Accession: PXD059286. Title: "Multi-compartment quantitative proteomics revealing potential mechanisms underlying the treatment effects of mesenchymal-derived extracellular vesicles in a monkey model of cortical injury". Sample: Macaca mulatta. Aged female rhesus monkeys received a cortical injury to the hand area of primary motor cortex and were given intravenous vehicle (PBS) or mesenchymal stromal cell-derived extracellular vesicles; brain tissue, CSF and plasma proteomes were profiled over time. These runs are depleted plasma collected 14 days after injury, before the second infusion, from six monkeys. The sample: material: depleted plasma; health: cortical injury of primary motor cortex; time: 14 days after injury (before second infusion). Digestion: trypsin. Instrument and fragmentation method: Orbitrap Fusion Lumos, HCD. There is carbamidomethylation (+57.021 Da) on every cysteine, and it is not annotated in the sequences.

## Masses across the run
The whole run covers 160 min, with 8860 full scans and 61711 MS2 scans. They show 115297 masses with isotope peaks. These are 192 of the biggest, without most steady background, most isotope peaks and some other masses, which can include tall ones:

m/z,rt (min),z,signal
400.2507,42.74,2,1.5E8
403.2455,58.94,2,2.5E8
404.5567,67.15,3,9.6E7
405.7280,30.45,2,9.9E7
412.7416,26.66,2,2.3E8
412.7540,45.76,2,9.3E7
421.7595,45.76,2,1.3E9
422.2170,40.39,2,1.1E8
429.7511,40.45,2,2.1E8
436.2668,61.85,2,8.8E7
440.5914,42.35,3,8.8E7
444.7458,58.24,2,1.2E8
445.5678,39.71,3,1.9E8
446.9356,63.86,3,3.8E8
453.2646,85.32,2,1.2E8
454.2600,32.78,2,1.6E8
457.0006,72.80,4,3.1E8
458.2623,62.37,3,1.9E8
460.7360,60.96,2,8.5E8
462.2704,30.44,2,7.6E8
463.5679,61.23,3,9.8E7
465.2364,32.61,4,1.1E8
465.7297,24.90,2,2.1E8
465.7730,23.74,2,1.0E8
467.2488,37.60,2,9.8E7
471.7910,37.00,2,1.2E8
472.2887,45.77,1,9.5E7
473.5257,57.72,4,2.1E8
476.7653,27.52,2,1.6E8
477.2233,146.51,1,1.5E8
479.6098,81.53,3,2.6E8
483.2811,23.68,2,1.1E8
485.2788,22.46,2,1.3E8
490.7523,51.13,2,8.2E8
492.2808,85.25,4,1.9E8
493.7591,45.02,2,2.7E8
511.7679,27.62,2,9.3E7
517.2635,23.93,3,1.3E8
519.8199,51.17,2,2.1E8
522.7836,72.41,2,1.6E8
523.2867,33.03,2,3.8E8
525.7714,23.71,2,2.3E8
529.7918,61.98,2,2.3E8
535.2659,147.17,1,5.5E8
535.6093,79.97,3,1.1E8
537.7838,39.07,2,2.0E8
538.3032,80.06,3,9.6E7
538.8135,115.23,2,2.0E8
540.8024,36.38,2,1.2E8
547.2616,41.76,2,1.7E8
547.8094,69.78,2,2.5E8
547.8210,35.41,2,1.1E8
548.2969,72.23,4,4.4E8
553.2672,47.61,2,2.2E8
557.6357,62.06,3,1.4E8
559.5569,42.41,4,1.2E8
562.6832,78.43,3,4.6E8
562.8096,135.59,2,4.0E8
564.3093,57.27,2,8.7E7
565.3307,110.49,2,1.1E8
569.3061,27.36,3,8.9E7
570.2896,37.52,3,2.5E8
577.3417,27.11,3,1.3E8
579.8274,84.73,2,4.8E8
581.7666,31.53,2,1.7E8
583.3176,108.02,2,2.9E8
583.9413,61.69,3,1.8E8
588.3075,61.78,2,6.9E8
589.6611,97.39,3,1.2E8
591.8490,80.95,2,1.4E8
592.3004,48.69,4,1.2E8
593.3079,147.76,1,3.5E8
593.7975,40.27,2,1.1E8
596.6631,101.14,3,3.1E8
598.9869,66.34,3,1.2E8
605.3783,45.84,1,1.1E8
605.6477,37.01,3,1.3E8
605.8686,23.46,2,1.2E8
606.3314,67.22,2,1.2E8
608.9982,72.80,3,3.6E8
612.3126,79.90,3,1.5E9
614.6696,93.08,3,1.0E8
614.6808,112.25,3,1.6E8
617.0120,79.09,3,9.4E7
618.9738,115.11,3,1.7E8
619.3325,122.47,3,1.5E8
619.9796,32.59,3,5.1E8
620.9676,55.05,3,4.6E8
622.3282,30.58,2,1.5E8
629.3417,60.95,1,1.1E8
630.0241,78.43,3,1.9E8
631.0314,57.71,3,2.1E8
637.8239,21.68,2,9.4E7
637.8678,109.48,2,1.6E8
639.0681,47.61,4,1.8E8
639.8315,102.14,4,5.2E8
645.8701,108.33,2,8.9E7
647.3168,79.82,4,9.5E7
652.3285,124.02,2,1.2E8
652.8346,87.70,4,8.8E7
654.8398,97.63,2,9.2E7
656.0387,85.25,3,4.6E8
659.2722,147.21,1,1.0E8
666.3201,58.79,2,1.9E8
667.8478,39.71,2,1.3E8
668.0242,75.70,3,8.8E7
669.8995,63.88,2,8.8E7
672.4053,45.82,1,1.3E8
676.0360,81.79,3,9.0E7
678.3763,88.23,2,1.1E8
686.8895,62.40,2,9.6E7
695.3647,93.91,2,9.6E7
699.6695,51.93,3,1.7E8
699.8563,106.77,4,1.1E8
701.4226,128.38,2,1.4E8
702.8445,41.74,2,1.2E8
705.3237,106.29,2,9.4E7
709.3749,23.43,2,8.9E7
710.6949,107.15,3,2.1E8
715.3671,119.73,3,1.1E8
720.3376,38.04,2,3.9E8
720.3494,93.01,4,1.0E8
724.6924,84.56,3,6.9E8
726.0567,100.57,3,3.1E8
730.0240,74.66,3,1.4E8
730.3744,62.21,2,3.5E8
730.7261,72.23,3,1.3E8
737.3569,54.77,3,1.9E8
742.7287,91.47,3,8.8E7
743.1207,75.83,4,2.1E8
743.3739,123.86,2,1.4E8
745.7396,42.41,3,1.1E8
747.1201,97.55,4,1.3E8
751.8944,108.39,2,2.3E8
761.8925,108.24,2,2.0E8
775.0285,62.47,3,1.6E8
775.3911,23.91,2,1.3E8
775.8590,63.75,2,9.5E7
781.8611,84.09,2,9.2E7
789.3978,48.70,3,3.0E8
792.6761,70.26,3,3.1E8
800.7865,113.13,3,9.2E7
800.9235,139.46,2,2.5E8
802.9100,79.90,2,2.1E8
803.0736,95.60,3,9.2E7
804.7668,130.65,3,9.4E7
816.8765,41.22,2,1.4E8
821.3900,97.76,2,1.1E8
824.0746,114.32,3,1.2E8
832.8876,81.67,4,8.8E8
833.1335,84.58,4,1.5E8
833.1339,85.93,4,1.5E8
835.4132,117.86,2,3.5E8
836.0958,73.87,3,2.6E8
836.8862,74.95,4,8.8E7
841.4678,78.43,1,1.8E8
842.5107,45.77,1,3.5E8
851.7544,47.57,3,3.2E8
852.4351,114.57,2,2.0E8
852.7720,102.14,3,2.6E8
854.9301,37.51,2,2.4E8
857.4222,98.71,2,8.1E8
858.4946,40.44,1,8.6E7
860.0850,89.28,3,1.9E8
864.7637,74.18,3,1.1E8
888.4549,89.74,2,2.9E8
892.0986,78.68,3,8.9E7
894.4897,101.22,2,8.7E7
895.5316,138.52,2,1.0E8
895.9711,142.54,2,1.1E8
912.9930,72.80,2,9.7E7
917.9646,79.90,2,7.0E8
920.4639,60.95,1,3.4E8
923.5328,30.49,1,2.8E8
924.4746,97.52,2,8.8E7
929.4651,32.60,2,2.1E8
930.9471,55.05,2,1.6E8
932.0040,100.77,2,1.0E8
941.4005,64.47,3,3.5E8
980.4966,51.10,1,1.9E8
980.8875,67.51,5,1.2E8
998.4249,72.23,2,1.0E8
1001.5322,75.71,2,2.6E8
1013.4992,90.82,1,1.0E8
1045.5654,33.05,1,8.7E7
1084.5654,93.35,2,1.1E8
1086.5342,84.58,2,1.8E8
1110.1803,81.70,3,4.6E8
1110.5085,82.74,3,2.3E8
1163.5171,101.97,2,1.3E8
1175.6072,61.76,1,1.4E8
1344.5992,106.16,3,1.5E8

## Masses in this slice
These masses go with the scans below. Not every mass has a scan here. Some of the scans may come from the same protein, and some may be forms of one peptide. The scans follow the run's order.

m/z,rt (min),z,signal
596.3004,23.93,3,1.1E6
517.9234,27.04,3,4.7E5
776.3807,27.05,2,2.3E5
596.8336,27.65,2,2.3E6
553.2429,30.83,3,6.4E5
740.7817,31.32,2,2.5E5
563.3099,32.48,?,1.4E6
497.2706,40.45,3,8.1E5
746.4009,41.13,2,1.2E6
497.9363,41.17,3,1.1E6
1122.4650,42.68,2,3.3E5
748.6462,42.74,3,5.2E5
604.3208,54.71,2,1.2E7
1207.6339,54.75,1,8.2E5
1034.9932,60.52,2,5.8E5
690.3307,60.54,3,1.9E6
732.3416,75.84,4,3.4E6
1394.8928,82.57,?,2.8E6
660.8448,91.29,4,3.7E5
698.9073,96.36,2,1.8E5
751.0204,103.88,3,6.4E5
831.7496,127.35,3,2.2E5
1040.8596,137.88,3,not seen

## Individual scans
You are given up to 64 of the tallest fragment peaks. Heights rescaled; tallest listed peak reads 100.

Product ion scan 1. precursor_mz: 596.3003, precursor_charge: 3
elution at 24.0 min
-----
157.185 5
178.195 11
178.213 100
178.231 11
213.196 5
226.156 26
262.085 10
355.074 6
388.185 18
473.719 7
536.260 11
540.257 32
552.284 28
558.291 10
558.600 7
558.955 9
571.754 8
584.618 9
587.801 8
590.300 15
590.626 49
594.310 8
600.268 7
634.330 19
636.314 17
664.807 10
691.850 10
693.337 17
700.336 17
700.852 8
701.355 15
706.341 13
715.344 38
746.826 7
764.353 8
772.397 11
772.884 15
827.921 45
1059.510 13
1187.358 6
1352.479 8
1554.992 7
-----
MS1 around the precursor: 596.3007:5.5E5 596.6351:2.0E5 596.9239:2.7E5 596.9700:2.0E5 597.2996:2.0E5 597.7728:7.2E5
Peak assignments: none
Plausible peptides: none found

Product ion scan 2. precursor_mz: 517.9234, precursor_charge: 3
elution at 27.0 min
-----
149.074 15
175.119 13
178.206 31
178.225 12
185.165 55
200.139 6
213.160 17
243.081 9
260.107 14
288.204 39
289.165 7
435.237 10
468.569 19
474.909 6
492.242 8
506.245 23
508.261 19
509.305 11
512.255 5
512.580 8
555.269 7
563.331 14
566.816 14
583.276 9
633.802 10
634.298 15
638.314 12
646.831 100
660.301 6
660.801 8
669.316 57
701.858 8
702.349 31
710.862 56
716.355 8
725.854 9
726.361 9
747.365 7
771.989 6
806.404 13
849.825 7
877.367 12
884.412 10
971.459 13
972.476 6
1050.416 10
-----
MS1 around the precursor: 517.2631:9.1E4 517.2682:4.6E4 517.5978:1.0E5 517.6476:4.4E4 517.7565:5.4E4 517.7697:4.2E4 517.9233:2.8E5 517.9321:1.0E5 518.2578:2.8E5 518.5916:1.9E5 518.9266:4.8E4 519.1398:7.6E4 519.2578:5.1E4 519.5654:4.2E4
Peak assignments: y1 = 175.12, y3 = 435.24, y4 = 563.33, y8(2+) = 509.31, y9(2+) = 566.82, y10(2+) = 646.83, y11(2+) = 710.86, b2 = 260.11, y10-NH3(2+) = 638.31, y11-H2O(2+) = 701.86, y11-NH3(2+) = 702.35, b2-NH3 = 243.08
Plausible peptides: {"MQCDRGQLKYPR": "firm"}
From: Coagulation factor XIII B chain (F13B, F6XAB8)

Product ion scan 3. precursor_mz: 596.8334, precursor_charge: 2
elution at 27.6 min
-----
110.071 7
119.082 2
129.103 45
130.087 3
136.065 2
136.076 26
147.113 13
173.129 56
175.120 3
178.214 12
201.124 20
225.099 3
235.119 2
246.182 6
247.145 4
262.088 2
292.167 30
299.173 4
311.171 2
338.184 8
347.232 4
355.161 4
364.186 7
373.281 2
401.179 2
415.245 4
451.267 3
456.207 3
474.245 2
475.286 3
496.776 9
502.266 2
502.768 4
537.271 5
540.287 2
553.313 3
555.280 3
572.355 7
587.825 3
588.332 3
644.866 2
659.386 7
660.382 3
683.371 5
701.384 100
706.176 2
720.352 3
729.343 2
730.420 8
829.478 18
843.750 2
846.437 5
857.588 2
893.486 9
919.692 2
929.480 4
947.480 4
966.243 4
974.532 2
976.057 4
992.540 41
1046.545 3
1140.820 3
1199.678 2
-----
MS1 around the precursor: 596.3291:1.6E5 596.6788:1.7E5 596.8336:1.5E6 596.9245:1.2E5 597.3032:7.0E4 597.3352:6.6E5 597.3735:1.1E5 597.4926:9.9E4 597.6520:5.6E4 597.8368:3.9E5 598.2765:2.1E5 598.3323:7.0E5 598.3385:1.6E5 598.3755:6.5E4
Peak assignments: y1 = 147.11, y2 = 246.18, y3 = 347.23, y4 = 475.29, y6 = 701.38, y7 = 829.48, y7(2+) = 415.25, y8 = 992.54, y8(2+) = 496.78, y9(2+) = 553.31, b2 = 201.12, b3 = 364.19, b7 = 846.44, b8 = 947.48, b8(2+) = 474.25, b9 = 1046.55, y1-H2O = 129.10, y1-NH3 = 130.09, y6-H2O = 683.37, y8-H2O = 974.53, b8-H2O = 929.48, a2 = 173.13, prec-H2O(2+) = 587.83, internal-YK = 292.17, internal-PEQ = 355.16, internal-PEQT = 456.21, internal-PEQTV = 555.28, immonium Y = 136.08
Plausible peptides: {"SIYKPEQTVK": "firm"}
From: Alpha-2-macroglobulin (A2M, I0FKF5)

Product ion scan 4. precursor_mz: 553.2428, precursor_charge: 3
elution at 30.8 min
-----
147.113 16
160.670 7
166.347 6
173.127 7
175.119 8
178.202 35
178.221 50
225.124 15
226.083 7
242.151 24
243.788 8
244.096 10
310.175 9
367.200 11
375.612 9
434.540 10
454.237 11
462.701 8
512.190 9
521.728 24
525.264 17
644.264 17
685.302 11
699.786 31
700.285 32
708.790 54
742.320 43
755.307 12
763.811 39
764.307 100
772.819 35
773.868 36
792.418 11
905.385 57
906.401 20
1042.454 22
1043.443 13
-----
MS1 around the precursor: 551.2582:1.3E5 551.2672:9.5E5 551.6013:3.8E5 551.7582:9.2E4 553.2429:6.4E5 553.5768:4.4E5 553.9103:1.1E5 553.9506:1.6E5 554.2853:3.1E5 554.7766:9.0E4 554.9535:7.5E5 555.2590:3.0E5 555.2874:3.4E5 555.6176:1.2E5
Peak assignments: y1 = 147.11, y2 = 310.18, y3 = 367.20, y4 = 454.24, y5 = 525.26, y6 = 685.30, y7 = 742.32, y8 = 905.39, y9 = 1042.45, y9(2+) = 521.73, y11(2+) = 644.26, y12(2+) = 708.79, y13(2+) = 772.82, b2 = 242.15, y12-H2O(2+) = 699.79, y12-NH3(2+) = 700.29, y13-H2O(2+) = 763.81, y13-NH3(2+) = 764.31, b2-NH3 = 225.12, internal-ENMH = 512.19
Plausible peptides: {"IQENMHYGCASGYK": "firm"}
From: Coagulation factor XIII B chain (F13B, F6XAB8)

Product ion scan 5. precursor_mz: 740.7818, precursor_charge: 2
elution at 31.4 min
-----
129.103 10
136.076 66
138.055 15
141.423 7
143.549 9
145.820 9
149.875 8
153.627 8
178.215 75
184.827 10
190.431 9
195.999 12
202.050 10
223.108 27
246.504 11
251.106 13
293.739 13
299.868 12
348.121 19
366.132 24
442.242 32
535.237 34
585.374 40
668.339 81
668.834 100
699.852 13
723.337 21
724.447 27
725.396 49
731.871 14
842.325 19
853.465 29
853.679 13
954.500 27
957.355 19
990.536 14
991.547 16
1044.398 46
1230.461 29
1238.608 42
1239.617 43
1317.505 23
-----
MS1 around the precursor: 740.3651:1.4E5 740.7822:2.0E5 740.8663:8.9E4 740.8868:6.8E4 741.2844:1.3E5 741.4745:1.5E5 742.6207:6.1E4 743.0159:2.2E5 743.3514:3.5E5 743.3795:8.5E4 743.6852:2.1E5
Peak assignments: y5 = 535.24, y7 = 842.33, y8 = 957.36, y9 = 1044.40, y11 = 1230.46, y12 = 1317.51, b2 = 251.11, b3 = 366.13, y1-H2O = 129.10, b3-H2O = 348.12, a2 = 223.11, immonium Y = 136.08
Plausible peptides: {"YSDASDCFGEDSK": "firm"}
From: Alpha-2-macroglobulin (A2M, I0FKF5)

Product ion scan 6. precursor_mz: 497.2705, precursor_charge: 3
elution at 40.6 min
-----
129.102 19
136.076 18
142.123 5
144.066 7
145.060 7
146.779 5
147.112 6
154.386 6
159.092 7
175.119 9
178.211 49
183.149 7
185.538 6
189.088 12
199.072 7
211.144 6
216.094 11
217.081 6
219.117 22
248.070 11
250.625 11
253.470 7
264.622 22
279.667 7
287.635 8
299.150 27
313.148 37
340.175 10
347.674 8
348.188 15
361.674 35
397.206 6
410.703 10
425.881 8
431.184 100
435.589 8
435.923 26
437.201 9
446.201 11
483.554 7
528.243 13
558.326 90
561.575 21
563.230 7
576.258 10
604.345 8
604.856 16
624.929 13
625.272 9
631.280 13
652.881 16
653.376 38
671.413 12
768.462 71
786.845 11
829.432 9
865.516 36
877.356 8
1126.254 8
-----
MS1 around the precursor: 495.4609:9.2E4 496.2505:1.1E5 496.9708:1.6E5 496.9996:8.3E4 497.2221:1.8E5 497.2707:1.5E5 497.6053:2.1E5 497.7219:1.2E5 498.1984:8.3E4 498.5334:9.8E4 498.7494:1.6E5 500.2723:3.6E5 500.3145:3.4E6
Peak assignments: y1 = 147.11, y3 = 348.19, y5 = 558.33, y5(2+) = 279.67, y6 = 671.41, y7 = 768.46, y8 = 865.52, b3 = 431.18, b3(2+) = 216.09, b4(2+) = 264.62, b5(2+) = 313.15, b6(2+) = 361.67, y1-H2O = 129.10, internal-PL-CO = 183.15, internal-PL = 211.14
Plausible peptides: {"NRCPPPPLPINSK": "firm"}
From: Coagulation factor XIII B chain (F13B, F6XAB8)

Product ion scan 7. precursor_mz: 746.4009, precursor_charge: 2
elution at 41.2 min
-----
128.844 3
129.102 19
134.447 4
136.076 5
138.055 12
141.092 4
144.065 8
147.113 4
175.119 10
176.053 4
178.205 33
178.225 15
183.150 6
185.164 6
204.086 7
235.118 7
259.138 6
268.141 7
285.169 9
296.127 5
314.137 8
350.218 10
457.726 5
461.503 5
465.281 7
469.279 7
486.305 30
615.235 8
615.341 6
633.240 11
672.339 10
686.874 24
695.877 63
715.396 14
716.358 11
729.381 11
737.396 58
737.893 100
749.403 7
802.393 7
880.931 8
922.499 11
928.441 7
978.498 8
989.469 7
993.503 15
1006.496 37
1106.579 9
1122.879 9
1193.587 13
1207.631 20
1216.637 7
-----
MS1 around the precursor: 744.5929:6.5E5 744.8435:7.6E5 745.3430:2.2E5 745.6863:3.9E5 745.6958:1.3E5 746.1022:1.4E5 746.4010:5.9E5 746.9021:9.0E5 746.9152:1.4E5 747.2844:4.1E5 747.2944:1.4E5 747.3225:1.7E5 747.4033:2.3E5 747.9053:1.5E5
Peak assignments: y4 = 486.31, y5 = 615.34, y8 = 993.50, y9 = 1106.58, y10 = 1207.63, b2 = 285.17, b6 = 749.40, b8 = 1006.50, b10 = 1216.64, b11(2+) = 686.87, y2-NH3 = 259.14, y4-NH3 = 469.28, b2-NH3 = 268.14, b8-NH3 = 989.47, a8 = 978.50, prec-H2O(2+) = 737.40, prec-NH3(2+) = 737.89, immonium Y = 136.08
Plausible peptides: {"QRTLSYQEPLRT": "firm"}
From: Coagulation factor XIII B chain (F13B, F6XAB8)

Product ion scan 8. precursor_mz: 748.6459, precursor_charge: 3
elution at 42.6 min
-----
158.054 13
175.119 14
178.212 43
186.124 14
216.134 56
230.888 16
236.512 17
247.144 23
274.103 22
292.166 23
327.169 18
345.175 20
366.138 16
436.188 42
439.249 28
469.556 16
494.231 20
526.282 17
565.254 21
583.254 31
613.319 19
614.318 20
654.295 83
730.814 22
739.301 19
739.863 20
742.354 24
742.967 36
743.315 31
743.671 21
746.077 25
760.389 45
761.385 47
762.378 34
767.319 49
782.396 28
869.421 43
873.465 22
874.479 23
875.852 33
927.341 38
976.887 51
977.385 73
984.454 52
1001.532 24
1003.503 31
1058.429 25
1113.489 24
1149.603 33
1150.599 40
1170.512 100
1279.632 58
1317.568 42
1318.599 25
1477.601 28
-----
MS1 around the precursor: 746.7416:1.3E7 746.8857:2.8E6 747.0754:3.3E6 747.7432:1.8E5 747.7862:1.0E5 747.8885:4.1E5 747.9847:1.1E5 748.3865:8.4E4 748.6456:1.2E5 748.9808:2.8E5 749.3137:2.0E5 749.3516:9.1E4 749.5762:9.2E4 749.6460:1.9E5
Peak assignments: y3 = 436.19, y4 = 583.25, y5 = 654.30, y6 = 782.40, y7 = 869.42, y8 = 984.45, y9 = 1113.49, y10 = 1170.51, y11 = 1317.57, y12 = 1477.60, y12(2+) = 739.30, y15(2+) = 875.85, y17(2+) = 976.89, y18(2+) = 1058.43, b2 = 292.17, b4 = 494.23, b5 = 565.25, b7 = 767.32, b8 = 927.34, prec-NH3(3+) = 742.97, internal-SK = 216.13, internal-SDA = 274.10, y17(2+) 13C = 977.39
Plausible peptides: {"KYSDASDCFGEDSKAFCEK": "firm"}
From: Alpha-2-macroglobulin (A2M, I0FKF5)

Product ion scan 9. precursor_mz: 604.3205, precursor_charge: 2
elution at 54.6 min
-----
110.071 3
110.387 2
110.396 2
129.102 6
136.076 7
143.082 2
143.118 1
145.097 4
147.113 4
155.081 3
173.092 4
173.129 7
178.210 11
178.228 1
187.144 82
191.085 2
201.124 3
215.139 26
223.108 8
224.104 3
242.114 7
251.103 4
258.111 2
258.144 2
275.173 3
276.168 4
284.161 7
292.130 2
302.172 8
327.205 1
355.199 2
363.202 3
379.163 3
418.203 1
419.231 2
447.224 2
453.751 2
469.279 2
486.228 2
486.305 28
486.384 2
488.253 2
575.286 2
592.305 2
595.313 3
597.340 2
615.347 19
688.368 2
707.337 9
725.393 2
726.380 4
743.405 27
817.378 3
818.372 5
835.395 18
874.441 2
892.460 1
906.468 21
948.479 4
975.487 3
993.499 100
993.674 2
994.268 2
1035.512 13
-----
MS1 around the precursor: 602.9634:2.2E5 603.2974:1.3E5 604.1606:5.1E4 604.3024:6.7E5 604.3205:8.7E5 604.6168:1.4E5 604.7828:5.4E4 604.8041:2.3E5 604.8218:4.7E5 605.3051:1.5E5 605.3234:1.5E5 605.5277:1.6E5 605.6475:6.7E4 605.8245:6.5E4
Compared with scan 7, this peptide measures about 284.16 Da lighter. The peaks in common include scan 7's y4, y5 and y8.
Peak assignments: y2 = 276.17, y4 = 486.31, y5 = 615.35, y6 = 743.41, y7 = 906.47, y8 = 993.50, b2 = 215.14, b3 = 302.17, y4-NH3 = 469.28, y5-H2O = 597.34, y6-H2O = 725.39, y6-NH3 = 726.38, y6-H2O(2+) = 363.20, y8-H2O = 975.49, y8-H2O(2+) = 488.25, b3-H2O = 284.16, b4-H2O = 447.22, b5-H2O = 575.29, a2 = 187.14, prec-H2O(2+) = 595.31, internal-LS-CO = 173.13, internal-LS = 201.12, internal-SY-CO = 223.11, internal-SY = 251.10, internal-QE = 258.11, internal-YQ = 292.13, internal-SYQ = 379.16, immonium Y = 136.08
Plausible peptides: {"TLSYQEPLRT": "firm"}
From: Coagulation factor XIII B chain (F13B, F6XAB8)

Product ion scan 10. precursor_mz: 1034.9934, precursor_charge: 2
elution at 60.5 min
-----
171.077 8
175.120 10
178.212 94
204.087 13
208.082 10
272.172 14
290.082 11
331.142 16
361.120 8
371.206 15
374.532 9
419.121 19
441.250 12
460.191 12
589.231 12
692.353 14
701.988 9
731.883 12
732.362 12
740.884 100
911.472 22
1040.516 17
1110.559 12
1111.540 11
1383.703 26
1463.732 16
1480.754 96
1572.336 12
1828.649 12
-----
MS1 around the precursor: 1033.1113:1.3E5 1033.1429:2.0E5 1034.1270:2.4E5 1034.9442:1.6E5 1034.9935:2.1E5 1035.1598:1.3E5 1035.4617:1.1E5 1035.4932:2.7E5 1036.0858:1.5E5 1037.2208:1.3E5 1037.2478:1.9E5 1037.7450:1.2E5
Peak assignments: y3 = 371.21, y9 = 911.47, y10 = 1040.52, y13 = 1383.70, y13(2+) = 692.35, y14 = 1480.75, y14(2+) = 740.88, b3 = 331.14, b4 = 460.19, b5 = 589.23, y14-NH3 = 1463.73, y14-H2O(2+) = 731.88, y14-NH3(2+) = 732.36, internal-CE = 290.08, internal-ACE = 361.12, internal-CEE = 419.12, internal-PPFV = 441.25
Plausible peptides: {"VACEEPPFVENGAANLHSK": "good"}
From: Coagulation factor XIII B chain (F13B, F6XAB8)

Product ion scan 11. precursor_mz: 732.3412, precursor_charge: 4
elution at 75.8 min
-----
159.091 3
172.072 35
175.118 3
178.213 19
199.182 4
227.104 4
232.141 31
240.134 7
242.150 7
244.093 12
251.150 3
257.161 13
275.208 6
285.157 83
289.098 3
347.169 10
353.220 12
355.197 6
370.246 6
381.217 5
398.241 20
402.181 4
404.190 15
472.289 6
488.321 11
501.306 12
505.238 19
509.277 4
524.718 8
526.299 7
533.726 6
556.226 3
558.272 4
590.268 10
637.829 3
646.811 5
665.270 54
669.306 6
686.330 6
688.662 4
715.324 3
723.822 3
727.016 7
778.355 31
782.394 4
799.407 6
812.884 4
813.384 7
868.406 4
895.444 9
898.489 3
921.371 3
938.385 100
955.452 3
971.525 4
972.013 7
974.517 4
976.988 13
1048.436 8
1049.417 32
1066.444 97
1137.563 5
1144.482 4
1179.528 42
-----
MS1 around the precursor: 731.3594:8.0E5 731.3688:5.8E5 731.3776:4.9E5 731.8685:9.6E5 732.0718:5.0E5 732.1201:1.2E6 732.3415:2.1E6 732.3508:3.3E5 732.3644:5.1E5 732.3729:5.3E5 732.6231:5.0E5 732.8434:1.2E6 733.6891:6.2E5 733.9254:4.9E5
Peak assignments: none
Plausible peptides: no confident match

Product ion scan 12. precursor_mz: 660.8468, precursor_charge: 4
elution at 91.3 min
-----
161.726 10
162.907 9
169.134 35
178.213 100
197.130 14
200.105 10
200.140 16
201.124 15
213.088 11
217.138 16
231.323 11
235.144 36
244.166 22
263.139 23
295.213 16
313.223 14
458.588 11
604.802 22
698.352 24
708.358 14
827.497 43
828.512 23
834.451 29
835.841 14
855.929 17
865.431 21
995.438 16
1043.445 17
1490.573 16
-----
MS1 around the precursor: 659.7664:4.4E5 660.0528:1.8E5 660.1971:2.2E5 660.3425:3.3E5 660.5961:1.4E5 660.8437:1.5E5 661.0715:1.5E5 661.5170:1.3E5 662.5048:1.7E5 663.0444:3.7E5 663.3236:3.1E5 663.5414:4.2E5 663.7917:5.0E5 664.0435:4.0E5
Peak assignments: none
Plausible peptides: no confident match

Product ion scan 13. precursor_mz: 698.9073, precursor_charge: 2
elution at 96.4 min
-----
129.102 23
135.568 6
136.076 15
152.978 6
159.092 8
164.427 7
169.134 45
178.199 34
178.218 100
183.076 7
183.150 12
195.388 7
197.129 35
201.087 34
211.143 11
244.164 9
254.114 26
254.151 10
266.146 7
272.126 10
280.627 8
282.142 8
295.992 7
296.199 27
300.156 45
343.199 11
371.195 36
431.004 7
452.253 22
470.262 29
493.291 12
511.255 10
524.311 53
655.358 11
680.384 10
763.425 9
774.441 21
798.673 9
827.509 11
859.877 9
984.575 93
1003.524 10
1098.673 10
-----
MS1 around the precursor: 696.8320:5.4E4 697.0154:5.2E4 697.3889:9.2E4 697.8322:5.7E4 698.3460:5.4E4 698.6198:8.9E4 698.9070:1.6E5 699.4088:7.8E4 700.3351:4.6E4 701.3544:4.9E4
Peak assignments: y7 = 774.44, y9 = 984.58, b2 = 201.09, b3 = 300.16, y1-H2O = 129.10, b2-H2O = 183.08, b3-H2O = 282.14
Plausible peptides: {"EAVLPLTVAEVQK": "good"}
From: Mesothelin (MSLN, A0A5F7ZAB2)

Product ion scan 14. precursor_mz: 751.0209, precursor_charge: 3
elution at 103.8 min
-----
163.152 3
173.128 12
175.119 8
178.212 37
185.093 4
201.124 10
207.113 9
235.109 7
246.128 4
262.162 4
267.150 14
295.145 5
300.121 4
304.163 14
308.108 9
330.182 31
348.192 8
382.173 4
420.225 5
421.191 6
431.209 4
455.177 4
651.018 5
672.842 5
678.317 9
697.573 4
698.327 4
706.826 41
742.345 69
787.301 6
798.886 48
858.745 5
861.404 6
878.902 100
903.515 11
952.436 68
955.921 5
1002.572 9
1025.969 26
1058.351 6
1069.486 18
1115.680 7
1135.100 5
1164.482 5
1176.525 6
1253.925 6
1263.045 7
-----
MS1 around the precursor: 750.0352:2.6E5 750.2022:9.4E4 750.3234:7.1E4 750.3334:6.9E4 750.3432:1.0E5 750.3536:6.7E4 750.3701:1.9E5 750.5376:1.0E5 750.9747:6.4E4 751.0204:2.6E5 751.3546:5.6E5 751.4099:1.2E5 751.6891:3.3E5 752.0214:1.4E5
Peak assignments: y1 = 175.12, y2 = 304.16, y7(2+) = 431.21, y11(2+) = 678.32, y12(2+) = 706.83, y13(2+) = 742.35, y14(2+) = 798.89, y15(2+) = 878.90, y16(2+) = 952.44, y17(2+) = 1025.97, y18(2+) = 1069.49, b2 = 201.12, b3 = 348.19, b3-H2O = 330.18, a2 = 173.13, internal-SF-CO = 207.11, internal-SF = 235.11, internal-FF-CO = 267.15, internal-FF = 295.15, internal-FC = 308.11, internal-FCL = 421.19, internal-FFC = 455.18
Plausible peptides: {"LSFFCLAGYTTESGRQEER": "firm"}
From: Coagulation factor XIII B chain (F13B, F6XAB8)

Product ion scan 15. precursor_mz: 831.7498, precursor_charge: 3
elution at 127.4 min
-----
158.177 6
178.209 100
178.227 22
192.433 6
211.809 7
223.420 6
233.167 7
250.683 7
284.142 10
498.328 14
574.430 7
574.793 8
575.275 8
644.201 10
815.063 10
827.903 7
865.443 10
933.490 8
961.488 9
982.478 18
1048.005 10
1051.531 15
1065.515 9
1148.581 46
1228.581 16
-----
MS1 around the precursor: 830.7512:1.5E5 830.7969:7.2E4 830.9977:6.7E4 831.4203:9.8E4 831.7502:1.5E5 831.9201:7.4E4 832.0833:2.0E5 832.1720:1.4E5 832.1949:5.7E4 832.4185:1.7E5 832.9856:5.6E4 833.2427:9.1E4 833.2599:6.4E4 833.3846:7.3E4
Peak assignments: y8 = 865.44, y9 = 1051.53, y10 = 1148.58, y10(2+) = 574.79, b8 = 982.48, b10-H2O = 1228.58, b18-NH3(2+) = 1065.52
Plausible peptides: {"KAFCSFQIYTVPWQGTMTLSK": "tentative"}
From: Cystatin-C (CST3, O19092), if the peptide is right

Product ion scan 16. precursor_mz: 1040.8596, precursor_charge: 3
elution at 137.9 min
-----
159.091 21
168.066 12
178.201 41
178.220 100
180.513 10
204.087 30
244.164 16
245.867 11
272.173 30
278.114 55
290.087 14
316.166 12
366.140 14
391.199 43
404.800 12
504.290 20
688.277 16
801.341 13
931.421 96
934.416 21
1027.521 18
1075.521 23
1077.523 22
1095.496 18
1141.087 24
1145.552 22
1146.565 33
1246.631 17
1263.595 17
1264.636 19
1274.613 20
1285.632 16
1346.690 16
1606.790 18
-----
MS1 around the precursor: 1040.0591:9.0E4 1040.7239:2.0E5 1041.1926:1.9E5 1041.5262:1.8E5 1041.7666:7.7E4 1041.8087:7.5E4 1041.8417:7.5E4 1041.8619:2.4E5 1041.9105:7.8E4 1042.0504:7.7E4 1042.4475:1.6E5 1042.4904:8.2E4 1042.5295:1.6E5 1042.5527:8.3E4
Peak assignments: y2 = 244.16, y8 = 931.42, y10 = 1145.55, b2 = 278.11, b3 = 391.20, b4 = 504.29, internal-PFA = 316.17
Plausible peptides: {"YNILPEKEEFPFALGVQTLPATCEEPK": "tentative"}
From: a variant or close relative of Alpha-2-macroglobulin (A2M, I0FKF5), if the peptide is right

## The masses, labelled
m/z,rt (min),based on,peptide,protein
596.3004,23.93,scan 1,unknown,-
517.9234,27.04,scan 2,MQCDRGQLKYPR,F13B
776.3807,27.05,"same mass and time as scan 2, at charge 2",MQCDRGQLKYPR,F13B
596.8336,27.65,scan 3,SIYKPEQTVK,A2M
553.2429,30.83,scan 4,IQENMHYGCASGYK,F13B
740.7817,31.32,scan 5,YSDASDCFGEDSK,A2M
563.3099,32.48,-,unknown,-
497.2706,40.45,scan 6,NRCPPPPLPINSK,F13B
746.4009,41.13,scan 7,QRTLSYQEPLRT,F13B
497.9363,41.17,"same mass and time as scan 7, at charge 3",QRTLSYQEPLRT,F13B
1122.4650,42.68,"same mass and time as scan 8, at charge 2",KYSDASDCFGEDSKAFCEK,A2M
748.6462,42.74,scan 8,KYSDASDCFGEDSKAFCEK,A2M
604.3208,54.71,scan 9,TLSYQEPLRT,F13B
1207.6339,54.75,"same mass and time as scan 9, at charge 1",TLSYQEPLRT,F13B
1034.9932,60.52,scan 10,VACEEPPFVENGAANLHSK,F13B
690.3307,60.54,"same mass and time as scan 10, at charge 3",VACEEPPFVENGAANLHSK,F13B
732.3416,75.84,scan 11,unknown,-
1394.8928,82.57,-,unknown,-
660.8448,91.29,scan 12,unknown,-
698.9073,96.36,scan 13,EAVLPLTVAEVQK,MSLN
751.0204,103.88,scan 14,LSFFCLAGYTTESGRQEER,F13B
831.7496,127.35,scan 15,KAFCSFQIYTVPWQGTMTLSK (uncertain),"CST3, if the peptide is right"
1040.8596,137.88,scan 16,YNILPEKEEFPFALGVQTLPATCEEPK (uncertain),"a variant or close relative of A2M, if the peptide is right"

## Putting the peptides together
- Scans 2, 4, 6, 7, 9, 10 and 14: 7 peptides of Coagulation factor XIII B chain (F13B, F6XAB8). These scans cover residues 55-73, 110-123, 272-284, 334-352, 634-645 and 650-661 of its 661 residues.
- Scans 3, 5 and 8: 3 peptides of Alpha-2-macroglobulin (A2M, I0FKF5). These scans cover residues 136-145 and 271-289 of its 1474 residues. Scan 16 may belong here too.